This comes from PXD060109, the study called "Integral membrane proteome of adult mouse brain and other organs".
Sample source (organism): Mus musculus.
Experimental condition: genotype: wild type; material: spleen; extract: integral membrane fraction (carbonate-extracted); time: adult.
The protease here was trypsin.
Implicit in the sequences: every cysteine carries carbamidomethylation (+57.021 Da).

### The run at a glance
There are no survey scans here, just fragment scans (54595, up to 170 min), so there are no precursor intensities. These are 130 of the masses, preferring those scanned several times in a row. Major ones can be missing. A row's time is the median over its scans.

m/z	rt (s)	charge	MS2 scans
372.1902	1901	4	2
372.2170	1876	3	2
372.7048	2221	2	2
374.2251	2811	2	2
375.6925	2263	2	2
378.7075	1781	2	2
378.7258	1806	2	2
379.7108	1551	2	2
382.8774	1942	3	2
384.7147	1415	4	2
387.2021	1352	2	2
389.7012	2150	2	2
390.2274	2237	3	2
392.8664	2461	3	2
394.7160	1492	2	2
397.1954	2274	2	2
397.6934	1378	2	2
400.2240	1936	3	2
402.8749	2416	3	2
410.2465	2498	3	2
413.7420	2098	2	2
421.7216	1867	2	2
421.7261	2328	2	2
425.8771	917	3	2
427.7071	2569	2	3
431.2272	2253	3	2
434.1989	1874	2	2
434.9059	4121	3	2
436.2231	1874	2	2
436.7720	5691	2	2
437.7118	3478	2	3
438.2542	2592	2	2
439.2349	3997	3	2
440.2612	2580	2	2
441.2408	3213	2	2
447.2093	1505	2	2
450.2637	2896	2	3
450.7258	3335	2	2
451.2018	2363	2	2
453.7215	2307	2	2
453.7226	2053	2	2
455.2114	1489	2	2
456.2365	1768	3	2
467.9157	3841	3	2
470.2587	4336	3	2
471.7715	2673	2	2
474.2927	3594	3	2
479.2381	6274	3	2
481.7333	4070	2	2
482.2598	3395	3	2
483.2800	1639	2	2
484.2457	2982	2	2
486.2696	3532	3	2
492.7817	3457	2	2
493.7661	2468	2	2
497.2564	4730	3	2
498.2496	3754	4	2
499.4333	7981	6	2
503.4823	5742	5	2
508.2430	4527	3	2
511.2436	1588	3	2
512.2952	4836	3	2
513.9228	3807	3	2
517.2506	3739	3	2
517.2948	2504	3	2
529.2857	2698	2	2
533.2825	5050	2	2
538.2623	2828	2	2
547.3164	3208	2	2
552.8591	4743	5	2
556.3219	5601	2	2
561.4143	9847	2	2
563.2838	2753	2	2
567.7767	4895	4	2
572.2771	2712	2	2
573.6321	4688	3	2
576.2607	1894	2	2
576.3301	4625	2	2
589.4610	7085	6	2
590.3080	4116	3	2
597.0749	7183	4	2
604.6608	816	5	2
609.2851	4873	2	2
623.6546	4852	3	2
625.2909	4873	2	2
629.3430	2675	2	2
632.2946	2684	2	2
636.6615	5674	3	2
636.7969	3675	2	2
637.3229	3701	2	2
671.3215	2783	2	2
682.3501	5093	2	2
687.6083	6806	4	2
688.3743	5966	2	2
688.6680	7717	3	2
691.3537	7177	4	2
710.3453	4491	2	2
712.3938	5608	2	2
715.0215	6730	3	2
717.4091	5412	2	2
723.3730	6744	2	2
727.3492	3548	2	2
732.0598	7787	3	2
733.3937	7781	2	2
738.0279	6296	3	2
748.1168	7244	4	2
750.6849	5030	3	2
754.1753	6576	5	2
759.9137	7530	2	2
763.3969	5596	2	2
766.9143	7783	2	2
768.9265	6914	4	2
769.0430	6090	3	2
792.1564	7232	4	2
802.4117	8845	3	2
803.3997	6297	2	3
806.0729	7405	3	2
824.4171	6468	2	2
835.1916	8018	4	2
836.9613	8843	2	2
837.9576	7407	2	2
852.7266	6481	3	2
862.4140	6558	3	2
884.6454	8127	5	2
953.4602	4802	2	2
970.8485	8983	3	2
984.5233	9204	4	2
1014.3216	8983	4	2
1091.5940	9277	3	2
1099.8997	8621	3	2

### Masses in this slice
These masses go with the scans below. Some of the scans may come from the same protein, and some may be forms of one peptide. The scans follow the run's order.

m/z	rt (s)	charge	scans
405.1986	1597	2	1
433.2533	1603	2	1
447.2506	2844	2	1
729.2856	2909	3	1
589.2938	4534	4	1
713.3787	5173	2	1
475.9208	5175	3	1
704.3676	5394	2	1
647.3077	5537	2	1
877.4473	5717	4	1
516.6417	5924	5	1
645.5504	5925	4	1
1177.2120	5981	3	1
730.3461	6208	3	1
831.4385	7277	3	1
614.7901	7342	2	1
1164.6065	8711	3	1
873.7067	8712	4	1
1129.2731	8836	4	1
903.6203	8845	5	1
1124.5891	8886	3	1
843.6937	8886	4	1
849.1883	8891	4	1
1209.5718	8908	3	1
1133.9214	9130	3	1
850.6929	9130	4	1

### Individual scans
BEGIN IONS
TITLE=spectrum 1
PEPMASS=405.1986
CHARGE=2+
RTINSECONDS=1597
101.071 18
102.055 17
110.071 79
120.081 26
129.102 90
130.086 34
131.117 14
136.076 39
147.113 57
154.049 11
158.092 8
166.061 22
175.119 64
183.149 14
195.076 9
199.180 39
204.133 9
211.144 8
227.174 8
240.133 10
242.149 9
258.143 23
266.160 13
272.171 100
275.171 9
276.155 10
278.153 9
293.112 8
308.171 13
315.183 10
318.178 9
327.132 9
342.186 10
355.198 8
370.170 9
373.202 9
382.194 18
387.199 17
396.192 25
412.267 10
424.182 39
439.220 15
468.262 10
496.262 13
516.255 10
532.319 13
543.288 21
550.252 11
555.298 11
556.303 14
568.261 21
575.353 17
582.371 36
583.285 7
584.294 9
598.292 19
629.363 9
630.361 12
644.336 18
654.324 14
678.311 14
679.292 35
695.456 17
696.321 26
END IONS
Fragment annotation:
imm. H 110.07
y(1)+ 175.12
precursor-H2O++ 396.19
internal-TGV 258.14
b(1)+ 166.06
y(5)+ 543.29
y(6)+ 644.34
y(3)+ 387.20
internal-TGV-H2O 240.13
y(3)-NH3+ 370.17
y(1)-NH3+ 158.09
internal-TGVP 355.20
Possible peptides:
* (+27.99)-HTGVPDR | probable

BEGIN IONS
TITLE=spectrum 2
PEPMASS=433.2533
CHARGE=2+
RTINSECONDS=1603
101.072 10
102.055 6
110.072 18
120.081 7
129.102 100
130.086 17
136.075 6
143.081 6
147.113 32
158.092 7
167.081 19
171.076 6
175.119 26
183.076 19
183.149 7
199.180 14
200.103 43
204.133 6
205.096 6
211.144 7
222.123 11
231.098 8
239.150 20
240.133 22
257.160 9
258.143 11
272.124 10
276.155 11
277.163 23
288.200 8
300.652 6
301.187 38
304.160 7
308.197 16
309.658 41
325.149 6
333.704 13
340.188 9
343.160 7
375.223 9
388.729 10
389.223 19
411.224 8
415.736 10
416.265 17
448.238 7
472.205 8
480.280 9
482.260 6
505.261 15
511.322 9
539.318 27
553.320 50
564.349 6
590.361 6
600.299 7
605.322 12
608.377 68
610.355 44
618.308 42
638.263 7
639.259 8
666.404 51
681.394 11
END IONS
Fragment annotation:
y(5)+ 666.40
y(4)+ 553.32
b(2)+ 200.10
y(1)+ 175.12
y(4)++ 277.16
y(6)-NH3++ 389.22
b(2)-NH3+ 183.08
imm. H 110.07
y(3)+ 416.27
y(5)++ 333.70
imm. Q 101.07
y(2)+ 288.20
y(1)-NH3+ 158.09
Possible peptides:
* AQLHQLR | confident
Likely interfering peptide: KQPPLPGK [z=2] - y(1)+ 147.11, y(2)+ 204.13, b(2)+ 257.16, y(3)+ 301.19, y(5)+ 511.32, b(5)+ 564.35, y(6)+ 608.38

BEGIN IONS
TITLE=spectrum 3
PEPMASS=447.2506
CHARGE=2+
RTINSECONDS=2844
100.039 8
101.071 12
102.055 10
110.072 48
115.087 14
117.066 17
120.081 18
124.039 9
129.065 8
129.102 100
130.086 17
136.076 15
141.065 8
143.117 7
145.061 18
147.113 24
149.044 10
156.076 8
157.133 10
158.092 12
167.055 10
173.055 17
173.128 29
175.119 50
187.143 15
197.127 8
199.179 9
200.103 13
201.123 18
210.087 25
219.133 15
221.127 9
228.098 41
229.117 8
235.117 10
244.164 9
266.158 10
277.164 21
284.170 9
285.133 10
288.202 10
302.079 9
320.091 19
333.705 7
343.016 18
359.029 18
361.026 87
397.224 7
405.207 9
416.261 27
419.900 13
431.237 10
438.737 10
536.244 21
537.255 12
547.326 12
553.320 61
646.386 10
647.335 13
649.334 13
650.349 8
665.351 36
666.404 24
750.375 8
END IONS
Relative to scan 2, this peptide measures about 27.99 Da heavier. The peaks in common include that scan's y(1)+, y(2)+, y(3)+, y(4)+, y(4)++, y(5)+ and y(5)++. Shifted by that mass: that scan's b(2)+ to 228.10.
Fragment annotation:
y(4)+ 553.32
y(1)+ 175.12
imm. H 110.07
b(2)+ 228.10
y(3)+ 416.26
b(2)-H2O+ 210.09
y(5)+ 666.40
y(4)++ 277.16
a(2)+ 200.10
y(1)-NH3+ 158.09
imm. Q 101.07
y(2)+ 288.20
precursor-NH3++ 438.74
b(1)+ 100.04
y(5)++ 333.71
Possible peptides:
* (+27.99)-AQLHQLR | probable

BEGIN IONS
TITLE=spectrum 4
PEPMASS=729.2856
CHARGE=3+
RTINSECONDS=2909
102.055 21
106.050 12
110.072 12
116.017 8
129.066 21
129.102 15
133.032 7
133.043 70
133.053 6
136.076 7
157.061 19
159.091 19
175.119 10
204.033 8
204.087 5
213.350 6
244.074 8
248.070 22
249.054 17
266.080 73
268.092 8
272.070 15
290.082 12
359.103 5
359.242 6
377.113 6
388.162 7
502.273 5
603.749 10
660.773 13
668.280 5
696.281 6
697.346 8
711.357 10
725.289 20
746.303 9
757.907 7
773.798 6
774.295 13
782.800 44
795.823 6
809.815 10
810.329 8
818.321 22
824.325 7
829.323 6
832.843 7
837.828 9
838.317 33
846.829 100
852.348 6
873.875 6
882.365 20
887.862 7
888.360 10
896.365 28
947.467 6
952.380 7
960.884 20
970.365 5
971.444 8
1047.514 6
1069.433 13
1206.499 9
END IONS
Fragment annotation:
b(15)++ 846.83
y(2)+ 266.08
imm. C(cam) 133.04
b(13)++ 782.80
b(15)-NH3++ 838.32
b(16)++ 896.37
y(2)-H2O+ 248.07
b(14)++ 818.32
internal-AG 129.07
imm. E 102.06
b(17)++ 960.88
b(12)++ 725.29
imm. W 159.09
internal-EC-H2O 272.07
b(13)-NH3++ 774.30
b(9)+ 1069.43
b(11)++ 660.77
internal-EC 290.08
y(1)+ 106.05
imm. H 110.07
b(16)-NH3++ isotope 888.36
b(14)-NH3++ 809.82
b(10)++ 603.75
b(15)-H2O++ 837.83
b(10)+ 1206.50
b(7)+ 810.33
b(16)-NH3++ 887.86
b(17)-NH3++ 952.38
b(3)+ 388.16
b(13)-H2O++ 773.80
y(3)-H2O+ 377.11
b(6)+ 696.28
b(8)+ 970.37
Possible peptides:
* NSWGNHNCVHNEDAGVECS | confident

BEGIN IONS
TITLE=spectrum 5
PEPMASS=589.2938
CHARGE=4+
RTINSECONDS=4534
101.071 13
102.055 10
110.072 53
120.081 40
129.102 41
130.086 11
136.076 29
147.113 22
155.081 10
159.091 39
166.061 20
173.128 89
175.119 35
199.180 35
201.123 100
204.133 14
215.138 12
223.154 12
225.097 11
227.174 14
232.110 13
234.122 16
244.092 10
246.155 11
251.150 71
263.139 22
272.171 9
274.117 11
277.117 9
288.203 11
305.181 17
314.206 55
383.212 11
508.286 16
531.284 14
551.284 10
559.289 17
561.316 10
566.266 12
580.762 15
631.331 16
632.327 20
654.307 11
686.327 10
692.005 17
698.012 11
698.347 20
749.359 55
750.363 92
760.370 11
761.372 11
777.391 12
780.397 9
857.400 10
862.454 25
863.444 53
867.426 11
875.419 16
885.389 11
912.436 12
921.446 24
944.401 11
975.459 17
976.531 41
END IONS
Fragment annotation:
b(2)+ 251.15
imm. H 110.07
imm. F 120.08
y(2)+ 263.14
b(21)+++ isotope 698.35
b(11)++ 559.29
b(5)+ 508.29
imm. Q 101.07
a(2)+ 223.15
y(9)+ 944.40
b(21)+++ 698.01
imm. E 102.06
Possible peptides:
* LHSAVLGQSHSPPVAADHTEGPF | possible

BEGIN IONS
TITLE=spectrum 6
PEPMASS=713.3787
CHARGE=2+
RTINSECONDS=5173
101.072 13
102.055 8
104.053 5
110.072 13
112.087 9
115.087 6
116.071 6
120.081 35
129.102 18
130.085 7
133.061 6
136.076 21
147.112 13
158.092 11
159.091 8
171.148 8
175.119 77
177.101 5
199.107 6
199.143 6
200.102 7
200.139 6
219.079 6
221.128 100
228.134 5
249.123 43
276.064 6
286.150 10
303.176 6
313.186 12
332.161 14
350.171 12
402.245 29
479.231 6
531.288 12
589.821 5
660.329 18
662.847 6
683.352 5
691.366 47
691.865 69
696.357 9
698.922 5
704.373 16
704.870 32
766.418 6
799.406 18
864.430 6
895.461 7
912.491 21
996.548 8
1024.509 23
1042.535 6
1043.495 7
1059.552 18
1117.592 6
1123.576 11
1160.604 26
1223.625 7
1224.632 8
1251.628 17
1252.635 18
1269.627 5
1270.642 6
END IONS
Fragment annotation:
a(2)+ 221.13
y(1)+ 175.12
b(2)+ 249.12
imm. F 120.08
precursor-NH3++ 704.87
y(3)+ 402.25
y(9)-NH3+ 1160.60
b(8)+ 1024.51
y(7)-NH3+ 912.49
y(6)-NH3+ 799.41
y(5)+ 660.33
y(8)-NH3+ 1059.55
b(10)+ isotope 1252.64
b(10)+ 1251.63
precursor-H2O++ 704.37
b(3)-H2O+ 332.16
imm. Q 101.07
y(4)+ 531.29
b(3)+ 350.17
y(1)-NH3+ 158.09
b(9)+ 1123.58
y(2)-NH3+ 286.15
imm. R-NH3 112.09
imm. E 102.06
b(7)+ 895.46
y(10)++ 662.85
y(2)+ 303.18
b(6)+ 766.42
internal-VQ-CO 200.14
b(4)-H2O+ 479.23
internal-VQ 228.13
Possible peptides:
* TFTFLREEVQR | confident

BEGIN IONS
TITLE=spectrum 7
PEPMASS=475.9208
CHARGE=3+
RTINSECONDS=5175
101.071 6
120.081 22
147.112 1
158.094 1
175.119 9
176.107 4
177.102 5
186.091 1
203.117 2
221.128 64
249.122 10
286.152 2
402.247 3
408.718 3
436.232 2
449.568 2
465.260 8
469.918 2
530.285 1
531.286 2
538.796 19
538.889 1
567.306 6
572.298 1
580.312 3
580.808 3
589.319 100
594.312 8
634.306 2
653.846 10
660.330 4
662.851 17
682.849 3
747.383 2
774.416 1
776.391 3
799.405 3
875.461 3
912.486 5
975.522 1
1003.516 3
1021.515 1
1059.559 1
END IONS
Same neutral mass as scan 6, at another charge and at about the same time. Shared peaks include scan 6's b(2)+, y(1)+, y(3)+, y(4)+, y(5)+ and y(10)++.
Fragment annotation:
y(9)++ 589.32
a(2)+ 221.13
imm. F 120.08
y(8)++ 538.80
y(10)++ 662.85
b(2)+ 249.12
y(10)-H2O++ 653.85
y(1)+ 175.12
y(7)++ 465.26
imm. Q 101.07
y(7)-NH3+ 912.49
y(5)+ 660.33
y(9)-NH3++ 580.81
y(9)-H2O++ 580.31
y(6)-NH3+ 799.41
y(3)+ 402.25
y(6)++ 408.72
y(4)+ 531.29
y(2)-NH3+ 286.15
precursor-H2O+++ 469.92
y(1)-NH3+ 158.09
y(8)-NH3++ 530.29
y(8)-NH3+ 1059.56
Possible peptides:
* TFTFLREEVQR | confident

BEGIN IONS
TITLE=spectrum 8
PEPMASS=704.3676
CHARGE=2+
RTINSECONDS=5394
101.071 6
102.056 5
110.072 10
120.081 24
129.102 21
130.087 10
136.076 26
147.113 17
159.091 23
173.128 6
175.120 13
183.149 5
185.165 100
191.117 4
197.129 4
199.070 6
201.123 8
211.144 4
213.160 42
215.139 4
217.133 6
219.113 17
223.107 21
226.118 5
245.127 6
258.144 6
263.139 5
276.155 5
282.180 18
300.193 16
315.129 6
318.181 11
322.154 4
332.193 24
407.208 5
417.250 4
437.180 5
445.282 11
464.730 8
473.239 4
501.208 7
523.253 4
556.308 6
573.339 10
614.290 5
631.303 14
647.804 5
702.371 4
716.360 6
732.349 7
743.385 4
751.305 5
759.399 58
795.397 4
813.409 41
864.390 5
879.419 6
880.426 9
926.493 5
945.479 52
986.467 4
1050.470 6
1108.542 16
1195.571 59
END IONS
Fragment annotation:
a(2)+ 185.17
y(10)+ 1195.57
y(7)+ 759.40
y(8)+ 945.48
b(2)+ 213.16
imm. Y 136.08
y(3)+ 332.19
imm. W 159.09
y(1)-H2O+ 129.10
b(3)-H2O+ 282.18
y(1)+ 147.11
b(3)+ 300.19
y(9)+ 1108.54
y(4)+ 445.28
y(1)-NH3+ 130.09
y(5)+ 573.34
y(8)-NH3++ 464.73
internal-IS 201.12
internal-WGEQ 501.21
imm. Q 101.07
y(2)-NH3+ 258.14
internal-IS-CO 173.13
internal-GEQ 315.13
y(5)-NH3+ 556.31
internal-SYW 437.18
imm. E 102.06
y(6)+ 702.37
y(8)++ 473.24
Possible peptides:
* VISYWGEQIGQK | confident

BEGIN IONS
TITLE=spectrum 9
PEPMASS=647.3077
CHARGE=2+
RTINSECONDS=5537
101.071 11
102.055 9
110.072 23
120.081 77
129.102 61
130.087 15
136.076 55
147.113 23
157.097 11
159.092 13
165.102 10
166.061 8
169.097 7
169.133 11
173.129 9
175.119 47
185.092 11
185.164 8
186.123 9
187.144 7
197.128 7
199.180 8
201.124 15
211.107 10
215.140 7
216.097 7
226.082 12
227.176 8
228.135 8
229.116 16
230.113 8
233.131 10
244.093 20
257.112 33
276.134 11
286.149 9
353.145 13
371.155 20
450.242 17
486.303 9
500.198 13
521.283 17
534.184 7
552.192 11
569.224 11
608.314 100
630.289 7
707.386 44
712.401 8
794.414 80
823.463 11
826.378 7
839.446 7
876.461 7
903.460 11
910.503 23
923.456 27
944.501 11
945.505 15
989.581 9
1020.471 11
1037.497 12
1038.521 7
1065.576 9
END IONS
Fragment annotation:
y(5)+ 608.31
y(7)+ 794.41
imm. F 120.08
y(1)+ 175.12
y(6)+ 707.39
b(2)+ 257.11
y(8)+ 923.46
b(3)+ 371.16
internal-NE 244.09
y(4)+ 521.28
y(3)+ 450.24
a(2)+ 229.12
b(4)+ 500.20
b(3)-H2O+ 353.15
y(9)+ 1037.50
internal-NE-H2O 226.08
b(5)-H2O+ 569.22
internal-FQ 276.13
y(9)-NH3+ 1020.47
imm. Q 101.07
y(2)-NH3+ 286.15
imm. E 102.06
internal-LN 228.14
internal-NE-CO 216.10
Possible peptides:
* (+27.99)-DLNESVSAFQR | probable

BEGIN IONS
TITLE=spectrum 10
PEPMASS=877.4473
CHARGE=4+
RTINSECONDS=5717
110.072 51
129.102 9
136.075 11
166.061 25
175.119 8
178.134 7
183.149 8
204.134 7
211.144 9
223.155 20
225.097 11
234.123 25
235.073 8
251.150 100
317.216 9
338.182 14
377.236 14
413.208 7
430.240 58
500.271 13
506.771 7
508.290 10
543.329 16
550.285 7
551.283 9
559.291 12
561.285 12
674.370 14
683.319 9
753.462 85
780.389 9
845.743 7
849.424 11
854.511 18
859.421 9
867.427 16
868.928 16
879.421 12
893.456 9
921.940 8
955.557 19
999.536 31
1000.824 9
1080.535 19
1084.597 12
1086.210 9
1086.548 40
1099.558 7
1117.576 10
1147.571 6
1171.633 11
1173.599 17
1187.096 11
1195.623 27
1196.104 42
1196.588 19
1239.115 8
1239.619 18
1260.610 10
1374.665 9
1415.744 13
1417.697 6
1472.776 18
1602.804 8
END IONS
Fragment annotation:
b(2)+ 251.15
y(7)+ 753.46
y(4)+ 430.24
imm. H 110.07
a(2)+ 223.16
y(9)+ 955.56
y(14)+ 1472.78
y(8)+ 854.51
y(24)++ isotope 1239.62
y(5)+ 543.33
b(3)+ 338.18
y(7)++ 377.24
y(13)+ 1415.74
b(11)++ 559.29
y(10)+ 1084.60
y(11)+ 1171.63
internal-HS 225.10
y(23)-NH3++ 1187.10
b(11)+ 1117.58
b(5)+ 508.29
internal-PPVAAD 551.28
internal-PL 211.14
y(32)+++ 1086.21
internal-PL-CO 183.15
y(24)++ 1239.12
y(1)+ 175.12
b(11)-H2O++ 550.29
b(11)-H2O+ 1099.56
b(10)-H2O++ 506.77
Possible peptides:
* LHSAVLGQSHSPPVAADHTEGPFSETTPLLPGTR | probable
Likely interfering peptide: SM(+15.99)TAGESLYSSQNSSSPEVIEDIGK [z=3] - y(2)+ 204.13, b(2)+ 235.07, y(3)+ 317.22, y(5)+ 561.29, y(6)+ 674.37, y(9)+ 999.54, y(11)+ 1173.60

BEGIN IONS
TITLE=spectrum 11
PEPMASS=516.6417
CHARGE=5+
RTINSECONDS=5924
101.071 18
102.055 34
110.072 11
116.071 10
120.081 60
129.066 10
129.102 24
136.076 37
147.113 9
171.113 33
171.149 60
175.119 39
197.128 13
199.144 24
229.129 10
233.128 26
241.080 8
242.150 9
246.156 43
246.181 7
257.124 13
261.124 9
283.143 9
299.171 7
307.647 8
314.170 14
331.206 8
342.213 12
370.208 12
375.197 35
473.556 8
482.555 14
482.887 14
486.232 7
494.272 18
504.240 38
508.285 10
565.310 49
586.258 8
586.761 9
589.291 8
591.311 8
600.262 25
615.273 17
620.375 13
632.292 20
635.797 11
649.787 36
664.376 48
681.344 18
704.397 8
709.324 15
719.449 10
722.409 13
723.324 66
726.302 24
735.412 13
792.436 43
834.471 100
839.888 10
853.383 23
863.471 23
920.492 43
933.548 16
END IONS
Fragment annotation:
b(11)++ 723.32
imm. F 120.08
y(2)+ 246.16
y(1)+ 175.12
y(4)+ 504.24
imm. Y 136.08
b(10)++ 649.79
y(3)+ 375.20
imm. E 102.06
b(9)++ 600.26
b(13)++ 853.38
y(5)+ 632.29
imm. Q 101.07
y(5)-NH3+ 615.27
b(11)+++ isotope 482.89
b(11)+++ 482.56
imm. H 110.07
y(2)-NH3+ 229.13
y(5)-H2O++ 307.65
y(4)-H2O+ 486.23
Possible peptides:
* KITDCFHCHVFPYLEQEEAR | probable

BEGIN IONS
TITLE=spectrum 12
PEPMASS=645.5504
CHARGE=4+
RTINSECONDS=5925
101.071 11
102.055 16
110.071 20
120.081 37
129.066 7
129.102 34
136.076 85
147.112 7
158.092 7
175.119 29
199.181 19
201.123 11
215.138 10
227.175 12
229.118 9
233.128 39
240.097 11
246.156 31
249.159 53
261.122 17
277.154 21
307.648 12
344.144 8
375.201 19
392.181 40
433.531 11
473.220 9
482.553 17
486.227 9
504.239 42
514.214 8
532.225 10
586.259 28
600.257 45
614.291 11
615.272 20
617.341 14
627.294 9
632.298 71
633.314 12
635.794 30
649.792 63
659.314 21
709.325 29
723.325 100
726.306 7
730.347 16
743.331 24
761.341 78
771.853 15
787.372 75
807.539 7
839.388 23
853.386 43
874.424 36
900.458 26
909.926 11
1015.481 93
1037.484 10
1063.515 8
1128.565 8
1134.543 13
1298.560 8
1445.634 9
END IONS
Same neutral mass as scan 11, in a different charge state and at about the same time. The peaks in common include that scan's b(11)++, b(11)+++, b(13)++, y(1)+, y(2)+, y(3)+, y(4)+ and y(5)+.
Fragment annotation:
b(11)++ 723.33
imm. Y 136.08
y(6)+ 761.34
y(5)+ 632.30
b(10)++ 649.79
b(9)++ 600.26
b(13)++ 853.39
y(4)+ 504.24
internal-PY-CO 233.13
imm. F 120.08
y(7)+ 874.42
y(2)+ 246.16
y(1)+ 175.12
y(6)-H2O+ 743.33
y(13)++ 839.39
y(5)-NH3+ 615.27
imm. H 110.07
y(3)+ 375.20
b(11)+++ 482.55
internal-PY 261.12
imm. E 102.06
b(12)++ 771.85
y(9)+ 1134.54
y(5)-H2O++ 307.65
b(14)++ 909.93
y(5)-H2O+ 614.29
imm. Q 101.07
b(10)+++ 433.53
internal-IT 215.14
y(8)+ 1037.48
y(4)-H2O+ 486.23
b(11)+ 1445.63
y(1)-NH3+ 158.09
Possible peptides:
* KITDCFHCHVFPYLEQEEAR | confident
Likely interfering peptide: YLDLGAYYSAR [z=2] - b(2)+ 277.15, b(3)+ 392.18, y(5)+ 659.31, y(6)+ 730.35, y(7)+ 787.37, y(8)+ 900.46, y(9)+ 1015.48, y(10)+ 1128.57

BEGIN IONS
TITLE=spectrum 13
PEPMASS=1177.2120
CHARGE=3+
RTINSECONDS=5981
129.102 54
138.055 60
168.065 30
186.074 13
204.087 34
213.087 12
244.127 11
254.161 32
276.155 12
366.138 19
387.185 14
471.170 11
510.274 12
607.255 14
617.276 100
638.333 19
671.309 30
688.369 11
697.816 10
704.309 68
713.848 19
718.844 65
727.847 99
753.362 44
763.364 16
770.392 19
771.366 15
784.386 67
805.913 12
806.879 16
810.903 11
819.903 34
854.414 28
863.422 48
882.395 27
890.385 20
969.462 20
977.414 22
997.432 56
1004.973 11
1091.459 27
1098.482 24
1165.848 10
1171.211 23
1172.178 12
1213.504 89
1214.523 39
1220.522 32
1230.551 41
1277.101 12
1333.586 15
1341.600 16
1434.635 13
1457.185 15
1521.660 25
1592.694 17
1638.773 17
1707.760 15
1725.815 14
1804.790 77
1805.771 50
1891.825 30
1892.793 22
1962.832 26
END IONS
Fragment annotation:
y(5)+ 617.28
b(13)++ 727.85
b(11)+ 1213.50
y(16)+ 1804.79
y(6)+ 704.31
b(14)++ 784.39
b(13)-H2O++ 718.84
b(9)+ 997.43
y(1)-H2O+ 129.10
b(16)++ 863.42
b(7)+ 753.36
b(15)++ 819.90
y(10)+ 1220.52
b(2)+ 254.16
b(12)++ 671.31
y(17)+ 1891.83
b(16)-H2O++ 854.41
y(9)+ 1091.46
b(8)+ 882.40
y(18)+ 1962.83
y(13)+ 1521.66
b(10)+ 1098.48
precursor-H2O+++ 1171.21
y(8)+ 977.41
y(7)+ 890.39
b(18)++ 969.46
b(6)+ 638.33
y(14)+ 1592.69
b(12)+ 1341.60
y(15)+ 1707.76
b(27)++ 1457.19
y(11)+ 1333.59
b(16)+ 1725.82
b(11)++ 607.26
y(3)-H2O+ 387.19
y(12)+ 1434.64
internal-PD 213.09
b(24)++ 1277.10
y(2)+ 276.16
b(5)+ 510.27
internal-PDEE 471.17
b(15)-H2O++ 810.90
b(19)++ 1004.97
internal-DK 244.13
Possible peptides:
* RPAGQQDEDTDKLLASPDASTLENSWSPDEEK | confident

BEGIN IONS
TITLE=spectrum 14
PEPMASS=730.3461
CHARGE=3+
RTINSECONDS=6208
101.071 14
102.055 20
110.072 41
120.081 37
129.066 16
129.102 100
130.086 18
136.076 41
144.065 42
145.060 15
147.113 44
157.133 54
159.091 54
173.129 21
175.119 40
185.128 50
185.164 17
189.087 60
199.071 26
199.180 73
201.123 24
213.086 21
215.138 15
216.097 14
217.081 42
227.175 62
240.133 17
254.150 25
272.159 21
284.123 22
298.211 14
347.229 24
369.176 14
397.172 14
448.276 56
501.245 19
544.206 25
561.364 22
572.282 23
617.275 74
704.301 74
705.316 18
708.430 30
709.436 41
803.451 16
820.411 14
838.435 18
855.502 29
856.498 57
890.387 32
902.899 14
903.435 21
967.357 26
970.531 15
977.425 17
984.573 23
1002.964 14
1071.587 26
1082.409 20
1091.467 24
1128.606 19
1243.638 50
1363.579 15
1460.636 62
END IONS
Against scan 13, the neutral mass is about 1340.60 Da lighter. Shared peaks include that scan's y(5)+, y(6)+, y(7)+, y(8)+ and y(9)+.
Fragment annotation:
y(1)-H2O+ 129.10
y(6)+ 704.30
y(5)+ 617.28
a(2)+ 199.18
b(2)+ 227.18
imm. W 159.09
y(1)+ 147.11
y(7)+ 890.39
internal-LAS-H2O 254.15
y(9)+ 1091.47
internal-PDA 284.12
internal-LAS 272.16
imm. E 102.06
b(9)-H2O+ 838.44
y(1)-NH3+ 130.09
y(8)+ 977.43
y(16)++ 902.90
b(3)+ 298.21
Possible peptides:
* LLASPDASTLENSWSPDEEK | probable

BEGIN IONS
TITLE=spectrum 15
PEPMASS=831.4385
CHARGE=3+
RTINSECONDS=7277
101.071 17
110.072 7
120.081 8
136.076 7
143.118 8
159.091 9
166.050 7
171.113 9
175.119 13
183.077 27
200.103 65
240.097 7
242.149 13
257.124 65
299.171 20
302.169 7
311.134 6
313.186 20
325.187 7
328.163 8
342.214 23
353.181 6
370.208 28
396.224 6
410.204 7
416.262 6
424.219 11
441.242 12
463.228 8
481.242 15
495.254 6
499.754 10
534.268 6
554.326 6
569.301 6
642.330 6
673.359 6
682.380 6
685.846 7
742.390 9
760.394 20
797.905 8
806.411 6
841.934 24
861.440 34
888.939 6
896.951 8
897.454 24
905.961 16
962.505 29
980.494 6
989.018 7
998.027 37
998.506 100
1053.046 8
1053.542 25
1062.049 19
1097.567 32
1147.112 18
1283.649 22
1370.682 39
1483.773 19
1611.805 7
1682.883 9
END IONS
Fragment annotation:
y(8)+ 998.51
b(2)+ 200.10
b(3)+ 257.12
y(11)+ 1370.68
y(17)++ 998.03
y(7)+ 861.44
y(9)+ 1097.57
y(16)++ 962.51
b(4)+ 370.21
b(2)-NH3+ 183.08
y(18)-NH3++ 1053.54
y(15)-NH3++ 897.45
y(14)++ 841.93
a(4)+ 342.21
y(10)+ 1283.65
y(6)+ 760.39
internal-QGL 299.17
internal-LQA 313.19
y(18)++ 1062.05
y(12)+ 1483.77
y(20)++ 1147.11
imm. Q 101.07
y(15)++ 905.96
b(5)-NH3+ 481.24
internal-LQ 242.15
y(1)+ 175.12
internal-QALQ 441.24
y(8)++ 499.75
imm. W 159.09
y(12)++ 742.39
y(14)+ 1682.88
internal-GL 171.11
y(18)-H2O++ 1053.05
y(15)-H2O++ 896.95
y(13)-NH3++ 797.91
internal-GL-CO 143.12
internal-QAQ 328.16
y(13)+ 1611.81
b(3)-NH3+ 240.10
imm. H 110.07
y(17)-H2O++ 989.02
y(11)++ 685.85
b(4)-NH3+ 353.18
y(3)+ 416.26
y(8)-H2O+ 980.49
y(13)++ 806.41
y(5)+ 673.36
y(10)++ 642.33
b(6)+ 569.30
b(7)+ 682.38
Possible peptides:
* AQGLQALQAQLSWVHTSQEQLR | confident

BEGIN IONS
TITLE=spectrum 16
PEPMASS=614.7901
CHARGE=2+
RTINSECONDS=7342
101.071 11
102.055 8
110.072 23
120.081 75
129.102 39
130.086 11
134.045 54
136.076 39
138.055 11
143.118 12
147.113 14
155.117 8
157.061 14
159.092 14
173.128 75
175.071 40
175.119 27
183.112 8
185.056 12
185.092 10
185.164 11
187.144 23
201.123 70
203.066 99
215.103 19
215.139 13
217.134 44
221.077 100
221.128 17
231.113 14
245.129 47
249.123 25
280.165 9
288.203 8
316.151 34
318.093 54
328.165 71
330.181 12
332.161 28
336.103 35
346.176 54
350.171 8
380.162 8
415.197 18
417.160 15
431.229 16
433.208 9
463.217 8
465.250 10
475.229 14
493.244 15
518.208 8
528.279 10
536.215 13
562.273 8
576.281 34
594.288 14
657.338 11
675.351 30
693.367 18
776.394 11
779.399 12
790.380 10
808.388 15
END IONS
Fragment annotation:
y(2)+ 221.08
y(2)-H2O+ 203.07
imm. F 120.08
a(2)+ 173.13
internal-PFT-H2O 328.17
b(2)+ 201.12
y(3)-H2O+ 318.09
y(1)+ 134.05
internal-PFT 346.18
internal-PF 245.13
internal-PF-CO 217.13
y(3)+ 336.10
internal-TVD 316.15
b(6)-H2O+ 675.35
internal-SPF 332.16
internal-FT 249.12
internal-VD 215.10
b(6)+ 693.37
internal-FT-CO 221.13
internal-PFTF 493.24
y(4)-H2O+ 417.16
internal-FT-H2O 231.11
internal-PFTFT 594.29
y(5)+ 536.22
b(7)-H2O+ 776.39
b(5)-H2O+ 528.28
internal-SP 185.09
internal-SPFT 433.21
b(3)-H2O+ 280.17
y(5)-H2O+ 518.21
internal-TFT 350.17
internal-FTVD 463.22
b(2)-H2O+ 183.11
Possible peptides:
* LSPFTFTVDSD | confident

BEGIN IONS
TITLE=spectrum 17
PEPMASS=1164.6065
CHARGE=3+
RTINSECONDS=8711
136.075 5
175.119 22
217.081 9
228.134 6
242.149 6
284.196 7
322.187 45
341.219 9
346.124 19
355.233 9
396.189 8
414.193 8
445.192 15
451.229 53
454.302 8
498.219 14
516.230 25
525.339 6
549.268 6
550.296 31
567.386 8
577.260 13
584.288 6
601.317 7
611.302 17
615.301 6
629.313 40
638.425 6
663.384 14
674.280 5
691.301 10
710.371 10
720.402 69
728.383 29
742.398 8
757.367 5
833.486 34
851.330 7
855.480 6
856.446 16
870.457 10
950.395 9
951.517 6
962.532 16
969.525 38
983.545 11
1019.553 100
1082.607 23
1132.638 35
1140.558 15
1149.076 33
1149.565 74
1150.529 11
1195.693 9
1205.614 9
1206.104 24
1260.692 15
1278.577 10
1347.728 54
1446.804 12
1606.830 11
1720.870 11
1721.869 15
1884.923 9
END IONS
Fragment annotation:
y(9)+ 1019.55
y(6)+ 720.40
y(12)+ 1347.73
y(3)+ 451.23
y(2)+ 322.19
b(6)+ 629.31
b(9)+ 969.53
y(10)+ 1132.64
y(7)+ 833.49
y(21)++ 1149.08
y(4)+ 550.30
b(7)+ 728.38
b(5)+ 516.23
b(10)+ 1082.61
y(1)+ 175.12
b(3)+ 346.12
b(6)-H2O+ 611.30
b(8)+ 856.45
y(8)+ 962.53
y(21)-NH3++ 1140.56
y(11)+ 1260.69
y(15)+ isotope 1721.87
b(4)+ 445.19
b(5)-H2O+ 498.22
y(5)+ 663.38
internal-PTGSAY 577.26
y(13)+ 1446.80
y(14)+ 1606.83
y(15)+ 1720.87
b(7)-H2O+ 710.37
internal-QLL 355.23
b(2)+ 217.08
internal-LVQ 341.22
b(11)+ 1195.69
y(22)++ 1205.61
internal-LVQL 454.30
internal-VAL 284.20
a(6)+ 601.32
internal-QL 242.15
b(9)-H2O+ 951.52
internal-VQ 228.13
imm. Y 136.08
Possible peptides:
* SEEVALVQLLLPTGSAYNCVSQLGELGLVEFR | confident

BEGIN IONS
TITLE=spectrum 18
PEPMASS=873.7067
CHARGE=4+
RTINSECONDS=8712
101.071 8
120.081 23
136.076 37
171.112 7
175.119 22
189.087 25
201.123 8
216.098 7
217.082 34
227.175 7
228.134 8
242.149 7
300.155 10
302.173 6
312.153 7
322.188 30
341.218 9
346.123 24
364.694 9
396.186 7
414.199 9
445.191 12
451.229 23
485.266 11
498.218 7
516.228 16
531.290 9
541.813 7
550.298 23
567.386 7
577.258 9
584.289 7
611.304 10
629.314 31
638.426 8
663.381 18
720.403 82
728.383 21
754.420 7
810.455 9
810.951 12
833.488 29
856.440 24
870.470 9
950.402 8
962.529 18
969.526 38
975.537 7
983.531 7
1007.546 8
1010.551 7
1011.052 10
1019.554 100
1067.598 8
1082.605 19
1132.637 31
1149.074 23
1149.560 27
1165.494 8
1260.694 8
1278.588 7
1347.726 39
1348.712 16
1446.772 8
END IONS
Same neutral mass as scan 17, at another charge and at about the same time. Recurring here: that scan's y(6)+, y(7)+, y(8)+, y(9)+, y(10)+, y(11)+, y(12)+ and y(21)++.
Fragment annotation:
y(9)+ 1019.55
y(6)+ 720.40
y(12)+ 1347.73
b(9)+ 969.53
imm. Y 136.08
b(2)+ 217.08
b(6)+ 629.31
y(10)+ 1132.64
y(2)+ 322.19
y(7)+ 833.49
a(2)+ 189.09
b(3)+ 346.12
b(8)+ 856.44
imm. F 120.08
y(3)+ 451.23
y(21)++ 1149.07
y(4)+ 550.30
y(1)+ 175.12
b(7)+ 728.38
b(10)+ 1082.61
y(8)+ 962.53
y(5)+ 663.38
b(5)+ 516.23
b(4)+ 445.19
b(6)-H2O+ 611.30
internal-EVA 300.16
internal-PTGSA 414.20
internal-PTGSAY 577.26
internal-LVQ 341.22
y(11)+ 1260.69
internal-VQ 228.13
imm. Q 101.07
internal-SQ 216.10
internal-QL 242.15
internal-VA 171.11
b(5)-H2O+ 498.22
internal-LL 227.18
Possible peptides:
* SEEVALVQLLLPTGSAYNCVSQLGELGLVEFR | confident

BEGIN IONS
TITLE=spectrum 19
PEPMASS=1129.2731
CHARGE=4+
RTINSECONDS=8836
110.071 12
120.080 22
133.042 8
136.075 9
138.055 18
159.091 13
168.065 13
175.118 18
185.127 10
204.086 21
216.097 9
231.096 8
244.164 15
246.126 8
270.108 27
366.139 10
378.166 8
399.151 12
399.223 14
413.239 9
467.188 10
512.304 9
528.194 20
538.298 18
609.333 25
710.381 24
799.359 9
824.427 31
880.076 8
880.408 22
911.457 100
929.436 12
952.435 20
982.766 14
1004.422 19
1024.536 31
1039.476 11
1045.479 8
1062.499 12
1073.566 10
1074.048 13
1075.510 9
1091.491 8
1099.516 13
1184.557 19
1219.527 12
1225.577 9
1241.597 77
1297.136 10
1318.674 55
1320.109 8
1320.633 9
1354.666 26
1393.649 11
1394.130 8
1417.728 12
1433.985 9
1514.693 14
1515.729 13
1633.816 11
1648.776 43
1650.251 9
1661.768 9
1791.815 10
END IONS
Fragment annotation:
y(8)+ 911.46
y(11)+ 1241.60
y(9)+ 1024.54
y(7)+ 824.43
internal-PGD 270.11
y(12)+ 1354.67
y(5)+ 609.33
y(6)+ 710.38
imm. F 120.08
internal-PGDEE 528.19
y(10)+ 1184.56
y(1)+ 175.12
y(4)+ 538.30
y(13)+ 1514.69
y(18)-H2O++ 1062.50
b(12)+ 1219.53
internal-PGDE 399.15
imm. H 110.07
internal-AI 185.13
b(6)-H2O+ 467.19
y(14)+ 1661.77
b(3)+ 216.10
imm. Y 136.08
imm. C(cam) 133.04
internal-ET 231.10
internal-TEF 378.17
Possible peptides:
* AGSPGDEETEFVPSEIFMHQAIHTIEFCLGCISNTASYLR | probable

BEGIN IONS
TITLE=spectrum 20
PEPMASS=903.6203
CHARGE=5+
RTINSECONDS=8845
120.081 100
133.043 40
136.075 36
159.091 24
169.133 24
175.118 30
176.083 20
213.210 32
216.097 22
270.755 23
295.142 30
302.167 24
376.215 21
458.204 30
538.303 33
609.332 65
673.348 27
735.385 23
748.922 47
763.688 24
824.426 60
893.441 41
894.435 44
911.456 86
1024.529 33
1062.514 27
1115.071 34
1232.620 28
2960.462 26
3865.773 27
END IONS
Same neutral mass as scan 19, in a different charge state and at about the same time. Shared peaks include scan 19's b(3)+, y(1)+, y(4)+, y(5)+, y(7)+, y(8)+ and y(9)+.
Fragment annotation:
imm. F 120.08
y(8)+ 911.46
y(5)+ 609.33
y(7)+ 824.43
y(8)-NH3+ 894.44
y(8)-H2O+ 893.44
imm. C(cam) 133.04
imm. Y 136.08
y(4)+ 538.30
y(9)+ 1024.53
b(4)-H2O+ 295.14
y(1)+ 175.12
b(3)+ 216.10
Possible peptides:
* AGSPGDEETEFVPSEIFMHQAIHTIEFCLGCISNTASYLR | possible

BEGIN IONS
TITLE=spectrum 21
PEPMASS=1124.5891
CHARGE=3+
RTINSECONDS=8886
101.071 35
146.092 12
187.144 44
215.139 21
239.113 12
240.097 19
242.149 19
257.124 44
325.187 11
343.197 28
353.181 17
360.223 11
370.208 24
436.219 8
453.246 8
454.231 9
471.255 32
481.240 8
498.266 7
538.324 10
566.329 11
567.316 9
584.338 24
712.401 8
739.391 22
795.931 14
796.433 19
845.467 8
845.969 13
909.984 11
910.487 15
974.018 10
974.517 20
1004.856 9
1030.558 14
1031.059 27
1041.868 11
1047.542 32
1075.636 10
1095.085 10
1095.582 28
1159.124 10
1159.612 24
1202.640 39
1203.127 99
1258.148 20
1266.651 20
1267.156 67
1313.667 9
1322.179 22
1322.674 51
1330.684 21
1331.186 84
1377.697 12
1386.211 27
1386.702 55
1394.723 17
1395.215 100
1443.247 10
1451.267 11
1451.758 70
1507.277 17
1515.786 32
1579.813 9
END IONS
Fragment annotation:
y(24)-NH3++ isotope 1386.70
y(23)-NH3++ isotope 1322.67
a(2)+ 187.14
y(21)++ 1202.64
imm. Q 101.07
b(4)+ 471.26
b(3)+ 343.20
y(18)++ isotope 1031.06
y(24)-NH3++ 1386.21
b(5)+ 584.34
internal-LQQ 370.21
y(13)++ 739.39
y(23)-NH3++ 1322.18
b(2)+ 215.14
y(23)++ 1330.68
y(17)++ isotope 974.52
y(22)++ 1266.65
y(22)-NH3++ 1258.15
y(14)++ isotope 796.43
y(24)++ 1394.72
y(16)++ isotope 910.49
y(18)++ 1030.56
y(14)++ 795.93
y(15)++ isotope 845.97
b(3)-H2O+ 325.19
y(25)++ 1451.27
y(16)++ 909.98
b(5)-H2O+ 566.33
y(9)+ 1075.64
y(19)++ 1095.09
y(17)++ 974.02
y(20)++ 1159.12
y(9)++ 538.32
b(5)-NH3+ 567.32
b(4)-NH3+ 454.23
y(15)++ 845.47
b(6)+ 712.40
b(4)-H2O+ 453.25
internal-QQLQ 498.27
Possible peptides:
* TLQQLQQQSQELQEVLGETDRFLSQVLGR | confident

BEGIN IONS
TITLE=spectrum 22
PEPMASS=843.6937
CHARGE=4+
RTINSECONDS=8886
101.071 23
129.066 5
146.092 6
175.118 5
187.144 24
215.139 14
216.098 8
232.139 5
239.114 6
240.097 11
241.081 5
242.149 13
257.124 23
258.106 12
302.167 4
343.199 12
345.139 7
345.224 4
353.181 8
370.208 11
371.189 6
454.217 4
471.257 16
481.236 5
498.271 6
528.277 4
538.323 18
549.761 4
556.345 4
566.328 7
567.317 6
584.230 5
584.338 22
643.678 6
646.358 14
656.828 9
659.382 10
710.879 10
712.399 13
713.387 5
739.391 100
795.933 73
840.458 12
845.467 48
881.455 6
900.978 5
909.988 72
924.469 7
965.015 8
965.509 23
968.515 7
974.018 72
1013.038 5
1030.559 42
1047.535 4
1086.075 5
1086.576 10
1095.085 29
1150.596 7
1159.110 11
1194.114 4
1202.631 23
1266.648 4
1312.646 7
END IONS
The same neutral mass as scan 21, at another charge and at about the same time. Recurring here: scan 21's y(15)++, y(16)++, y(17)++, y(18)++, y(19)++, y(20)++, y(21)++ and y(22)++.
Fragment annotation:
y(13)++ 739.39
y(14)++ 795.93
y(17)++ 974.02
y(16)++ 909.99
y(15)++ 845.47
y(18)++ 1030.56
y(19)++ 1095.09
a(2)+ 187.14
y(21)++ 1202.63
imm. Q 101.07
y(17)-NH3++ 965.51
internal-QQ 257.12
b(5)+ 584.34
y(9)++ 538.32
b(4)+ 471.26
b(2)+ 215.14
y(11)++ 646.36
b(6)+ 712.40
internal-LQ 242.15
b(3)+ 343.20
internal-QE 258.11
b(7)+ 840.46
internal-QE-H2O 240.10
internal-LQQ 370.21
y(20)++ 1159.11
y(12)++ 710.88
y(6)+ 659.38
y(19)-NH3++ 1086.58
y(17)-H2O++ 965.02
internal-QS 216.10
b(8)+ 968.52
y(20)-NH3++ 1150.60
b(5)-H2O+ 566.33
b(11)+ 1312.65
internal-SQE 345.14
b(5)-NH3+ 567.32
y(16)-H2O++ 900.98
y(19)-H2O++ 1086.08
y(2)+ 232.14
y(1)+ 175.12
y(3)+ 345.22
y(21)-NH3++ 1194.11
a(5)+ 556.35
y(22)++ 1266.65
Possible peptides:
* TLQQLQQQSQELQEVLGETDRFLSQVLGR | confident

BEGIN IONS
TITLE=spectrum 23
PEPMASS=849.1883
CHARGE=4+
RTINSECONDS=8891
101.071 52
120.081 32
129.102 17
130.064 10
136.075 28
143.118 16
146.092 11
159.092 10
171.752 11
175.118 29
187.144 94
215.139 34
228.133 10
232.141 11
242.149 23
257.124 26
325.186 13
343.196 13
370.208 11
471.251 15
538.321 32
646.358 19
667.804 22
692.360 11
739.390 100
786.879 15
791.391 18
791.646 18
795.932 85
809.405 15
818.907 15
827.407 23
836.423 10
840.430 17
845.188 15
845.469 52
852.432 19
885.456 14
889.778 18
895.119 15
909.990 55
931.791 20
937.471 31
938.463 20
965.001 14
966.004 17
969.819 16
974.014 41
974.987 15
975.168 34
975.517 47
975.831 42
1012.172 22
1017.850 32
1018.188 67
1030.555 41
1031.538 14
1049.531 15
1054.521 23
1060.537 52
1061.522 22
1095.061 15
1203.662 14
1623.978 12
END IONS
Against scan 22, the neutral mass is about 21.98 Da heavier. Recurring here: scan 22's y(9)++, y(11)++, y(13)++, y(14)++, y(15)++, y(16)++, y(17)++ and y(18)++.
Fragment annotation:
y(13)++ 739.39
a(2)+ 187.14
y(14)++ 795.93
y(26)+++ isotope 1018.19
y(16)++ 909.99
y(27)+++ 1060.54
y(15)++ 845.47
imm. Q 101.07
y(18)++ 1030.56
y(17)++ 974.01
b(2)+ 215.14
y(25)+++ 975.17
imm. F 120.08
y(9)++ 538.32
y(26)+++ 1017.85
y(24)+++ 937.47
y(1)+ 175.12
internal-QQ 257.12
internal-LQ 242.15
y(11)++ 646.36
y(21)+++ 809.41
b(4)+ 471.25
y(17)-H2O++ 965.00
b(3)+ 343.20
b(3)-H2O+ 325.19
y(2)+ 232.14
internal-LQQ 370.21
internal-QV 228.13
Possible peptides:
* TLQQLQQQSQELQEVLGETDRFLSQVLGR + a sodium ion in place of a proton (+21.982 Da) (site open) | probable

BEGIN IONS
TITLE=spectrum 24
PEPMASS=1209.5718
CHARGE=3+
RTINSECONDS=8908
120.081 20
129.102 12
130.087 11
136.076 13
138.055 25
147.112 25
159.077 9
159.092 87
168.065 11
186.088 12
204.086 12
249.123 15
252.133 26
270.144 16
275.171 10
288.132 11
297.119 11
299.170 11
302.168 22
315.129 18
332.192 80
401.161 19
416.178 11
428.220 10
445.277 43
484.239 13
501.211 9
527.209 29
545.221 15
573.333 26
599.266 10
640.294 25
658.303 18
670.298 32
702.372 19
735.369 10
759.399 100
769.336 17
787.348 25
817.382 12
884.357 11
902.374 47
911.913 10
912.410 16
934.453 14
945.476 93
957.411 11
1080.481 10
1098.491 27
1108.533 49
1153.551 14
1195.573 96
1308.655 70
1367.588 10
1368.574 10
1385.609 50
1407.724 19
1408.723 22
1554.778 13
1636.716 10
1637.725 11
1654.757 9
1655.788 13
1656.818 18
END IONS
Relative to scan 8, this peptide measures about 2218.97 Da heavier. The peaks in common include scan 8's y(3)+, y(4)+, y(5)+, y(6)+, y(7)+, y(8)+, y(9)+ and y(10)+.
Fragment annotation:
y(7)+ 759.40
y(10)+ 1195.57
y(8)+ 945.48
imm. W 159.09
y(3)+ 332.19
y(11)+ 1308.66
b(13)+ 1385.61
y(9)+ 1108.53
b(8)+ 902.37
y(4)+ 445.28
b(5)-H2O+ 527.21
b(10)+ 1098.49
y(5)+ 573.33
internal-PAT-H2O 252.13
y(1)+ 147.11
b(6)-H2O+ 640.29
b(7)+ 787.35
y(12)+ isotope 1408.72
imm. F 120.08
y(6)+ 702.37
y(12)+ 1407.72
internal-EGQ 315.13
b(6)+ 658.30
b(7)-H2O+ 769.34
internal-PAT 270.14
b(5)+ 545.22
internal-TF 249.12
internal-PVTGE 484.24
imm. Y 136.08
y(13)+ 1554.78
y(1)-H2O+ 129.10
internal-GQ 186.09
internal-GQL 299.17
b(16)-NH3+ 1637.73
internal-TW 288.13
b(8)-H2O+ 884.36
y(1)-NH3+ 130.09
internal-EGQ-H2O 297.12
internal-TEGQ 416.18
y(2)+ 275.17
b(13)-NH3+ 1368.57
b(16)-H2O+ 1636.72
b(13)-H2O+ 1367.59
b(10)-H2O+ 1080.48
internal-WGEQ 501.21
internal-TG 159.08
b(16)+ 1654.76
Possible peptides:
* ETEGQLEDPVTGEPATWMTFVISYWGEQIGQK | confident

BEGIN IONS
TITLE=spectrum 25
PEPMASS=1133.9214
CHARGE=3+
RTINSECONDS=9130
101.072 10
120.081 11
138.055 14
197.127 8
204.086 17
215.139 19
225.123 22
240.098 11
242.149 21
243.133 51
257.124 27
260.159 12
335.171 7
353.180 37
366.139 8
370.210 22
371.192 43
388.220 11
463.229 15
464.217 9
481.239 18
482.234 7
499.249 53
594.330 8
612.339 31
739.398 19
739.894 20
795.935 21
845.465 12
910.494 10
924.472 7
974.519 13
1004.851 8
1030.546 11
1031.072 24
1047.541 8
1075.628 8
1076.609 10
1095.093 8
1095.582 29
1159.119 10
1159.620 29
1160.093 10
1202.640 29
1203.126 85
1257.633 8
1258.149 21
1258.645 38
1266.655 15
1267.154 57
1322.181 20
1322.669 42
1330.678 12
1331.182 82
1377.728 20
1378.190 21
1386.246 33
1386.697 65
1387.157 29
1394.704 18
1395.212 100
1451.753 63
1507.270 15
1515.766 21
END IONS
Relative to scan 22, the neutral mass is about 28.00 Da heavier. Recurring here: that scan's y(13)++, y(14)++, y(15)++, y(18)++, y(19)++, y(20)++, y(21)++ and y(22)++. Moved by the same mass: that scan's b(2)+ to 243.13, b(3)+ to 371.19, b(4)+ to 499.25, b(5)+ to 612.34.
Fragment annotation:
b(4)+ 499.25
b(2)+ 243.13
b(3)+ 371.19
y(22)-NH3++ isotope 1258.65
b(3)-H2O+ 353.18
b(5)+ 612.34
y(21)++ 1202.64
internal-LQQ 370.21
b(2)-H2O+ 225.12
y(22)-NH3++ 1258.15
y(14)++ 795.94
y(13)++ isotope 739.89
y(23)-NH3++ 1322.18
a(2)+ 215.14
y(13)++ 739.40
b(4)-H2O+ 481.24
y(24)++ 1394.70
y(22)++ 1266.66
y(15)++ 845.47
y(23)++ 1330.68
imm. F 120.08
y(18)++ 1030.55
imm. Q 101.07
y(20)++ 1159.12
y(22)-H2O++ 1257.63
y(9)+ 1075.63
b(5)-H2O+ 594.33
y(19)++ 1095.09
b(4)-NH3+ 482.23
Possible peptides:
* (+27.99)-TLQQLQQQSQELQEVLGETDRFLSQVLGR | likely
* T(+27.99)LQQLQQQSQELQEVLGETDRFLSQVLGR | unlikely

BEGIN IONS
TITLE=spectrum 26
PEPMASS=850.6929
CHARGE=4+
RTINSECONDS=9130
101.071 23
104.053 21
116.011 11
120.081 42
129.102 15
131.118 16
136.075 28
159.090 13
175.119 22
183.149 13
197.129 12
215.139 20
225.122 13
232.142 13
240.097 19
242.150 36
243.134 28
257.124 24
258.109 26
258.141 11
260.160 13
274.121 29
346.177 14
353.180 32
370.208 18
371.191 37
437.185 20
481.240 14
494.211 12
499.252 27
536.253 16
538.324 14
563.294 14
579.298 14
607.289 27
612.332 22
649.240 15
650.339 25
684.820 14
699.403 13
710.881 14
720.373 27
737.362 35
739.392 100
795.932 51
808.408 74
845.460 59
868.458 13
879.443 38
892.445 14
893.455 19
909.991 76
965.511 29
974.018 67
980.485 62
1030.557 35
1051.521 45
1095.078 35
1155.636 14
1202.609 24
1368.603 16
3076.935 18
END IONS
Against scan 22, the neutral mass is about 28.00 Da heavier. Recurring here: scan 22's y(13)++, y(14)++, y(15)++, y(16)++, y(17)++, y(18)++, y(19)++ and y(21)++. Shifted by that mass: that scan's b(2)+ to 243.13, b(3)+ to 371.19, b(4)+ to 499.25, b(5)+ to 612.33, b(7)+ to 868.46.
Fragment annotation:
y(13)++ 739.39
y(16)++ 909.99
y(17)++ 974.02
y(15)++ 845.46
y(14)++ 795.93
imm. F 120.08
b(3)+ 371.19
internal-LQ 242.15
y(19)++ 1095.08
y(18)++ 1030.56
b(3)-H2O+ 353.18
y(17)-NH3++ 965.51
b(2)+ 243.13
b(4)+ 499.25
internal-QE 258.11
internal-QQ 257.12
y(21)++ 1202.61
imm. Q 101.07
y(1)+ 175.12
b(5)+ 612.33
a(2)+ 215.14
internal-QE-H2O 240.10
internal-LQQ 370.21
y(9)++ 538.32
y(12)++ 710.88
b(4)-H2O+ 481.24
y(2)+ 232.14
b(7)+ 868.46
b(2)-H2O+ 225.12
Possible peptides:
* (+27.99)-TLQQLQQQSQELQEVLGETDRFLSQVLGR | likely
* T(+27.99)LQQLQQQSQELQEVLGETDRFLSQVLGR | unlikely

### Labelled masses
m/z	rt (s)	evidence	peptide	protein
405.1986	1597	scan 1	(+27.99)-HTGVPDR	Igkv6-23
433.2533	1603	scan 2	AQLHQLR	Tcirg1
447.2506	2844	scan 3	(+27.99)-AQLHQLR	Tcirg1
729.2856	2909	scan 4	NSWGNHNCVHNEDAGVECS	Marco
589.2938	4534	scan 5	LHSAVLGQSHSPPVAADHTEGPF (uncertain)	Tcirg1, if the peptide is right
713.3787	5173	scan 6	TFTFLREEVQR	Tcirg1
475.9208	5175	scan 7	TFTFLREEVQR	Tcirg1
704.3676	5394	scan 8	VISYWGEQIGQK	Tcirg1
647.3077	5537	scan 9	(+27.99)-DLNESVSAFQR	Tcirg1
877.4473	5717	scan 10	LHSAVLGQSHSPPVAADHTEGPFSETTPLLPGTR	Tcirg1
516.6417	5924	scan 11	KITDCFHCHVFPYLEQEEAR	Tcirg1
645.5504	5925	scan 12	KITDCFHCHVFPYLEQEEAR	Tcirg1
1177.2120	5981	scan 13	RPAGQQDEDTDKLLASPDASTLENSWSPDEEK	Tcirg1
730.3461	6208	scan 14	LLASPDASTLENSWSPDEEK	Tcirg1
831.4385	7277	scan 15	AQGLQALQAQLSWVHTSQEQLR	Marco
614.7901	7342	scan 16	LSPFTFTVDSD	Tcirg1
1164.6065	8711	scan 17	SEEVALVQLLLPTGSAYNCVSQLGELGLVEFR	Tcirg1
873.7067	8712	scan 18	SEEVALVQLLLPTGSAYNCVSQLGELGLVEFR	Tcirg1
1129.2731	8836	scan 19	AGSPGDEETEFVPSEIFMHQAIHTIEFCLGCISNTASYLR	Tcirg1
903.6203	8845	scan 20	AGSPGDEETEFVPSEIFMHQAIHTIEFCLGCISNTASYLR (uncertain)	Tcirg1, if the peptide is right
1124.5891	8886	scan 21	TLQQLQQQSQELQEVLGETDRFLSQVLGR	Tcirg1
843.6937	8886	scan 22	TLQQLQQQSQELQEVLGETDRFLSQVLGR	Tcirg1
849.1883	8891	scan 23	TLQQLQQQSQELQEVLGETDRFLSQVLGR and a sodium ion in place of a proton (+21.982 Da), position not fixed by the fragments	Tcirg1
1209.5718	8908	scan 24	ETEGQLEDPVTGEPATWMTFVISYWGEQIGQK	Tcirg1
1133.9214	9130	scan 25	(+27.99)-TLQQLQQQSQELQEVLGETDRFLSQVLGR (site uncertain)	Tcirg1
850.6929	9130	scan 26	(+27.99)-TLQQLQQQSQELQEVLGETDRFLSQVLGR (uncertain)	Tcirg1, if the peptide is right

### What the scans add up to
- Scans 2, 3, 6, 7, 8, 9, 10, 11, 12, 13, 14, 16, 17, 18, 19, 21, 22, 23, 24 and 25: 13 peptides of V-type proton ATPase subunit a (Tcirg1, Q91W06). These scans cover residues 7-49, 64-74, 120-160, 201-232, 235-254, 257-285, 669-740 and 824-834 of its 834 residues. Scans 5, 20 and 26 may belong here too.
- Scans 4 and 15: 2 peptides of Macrophage receptor MARCO (Marco, Q60754). These scans cover residues 112-133 and 500-518 of its 518 residues.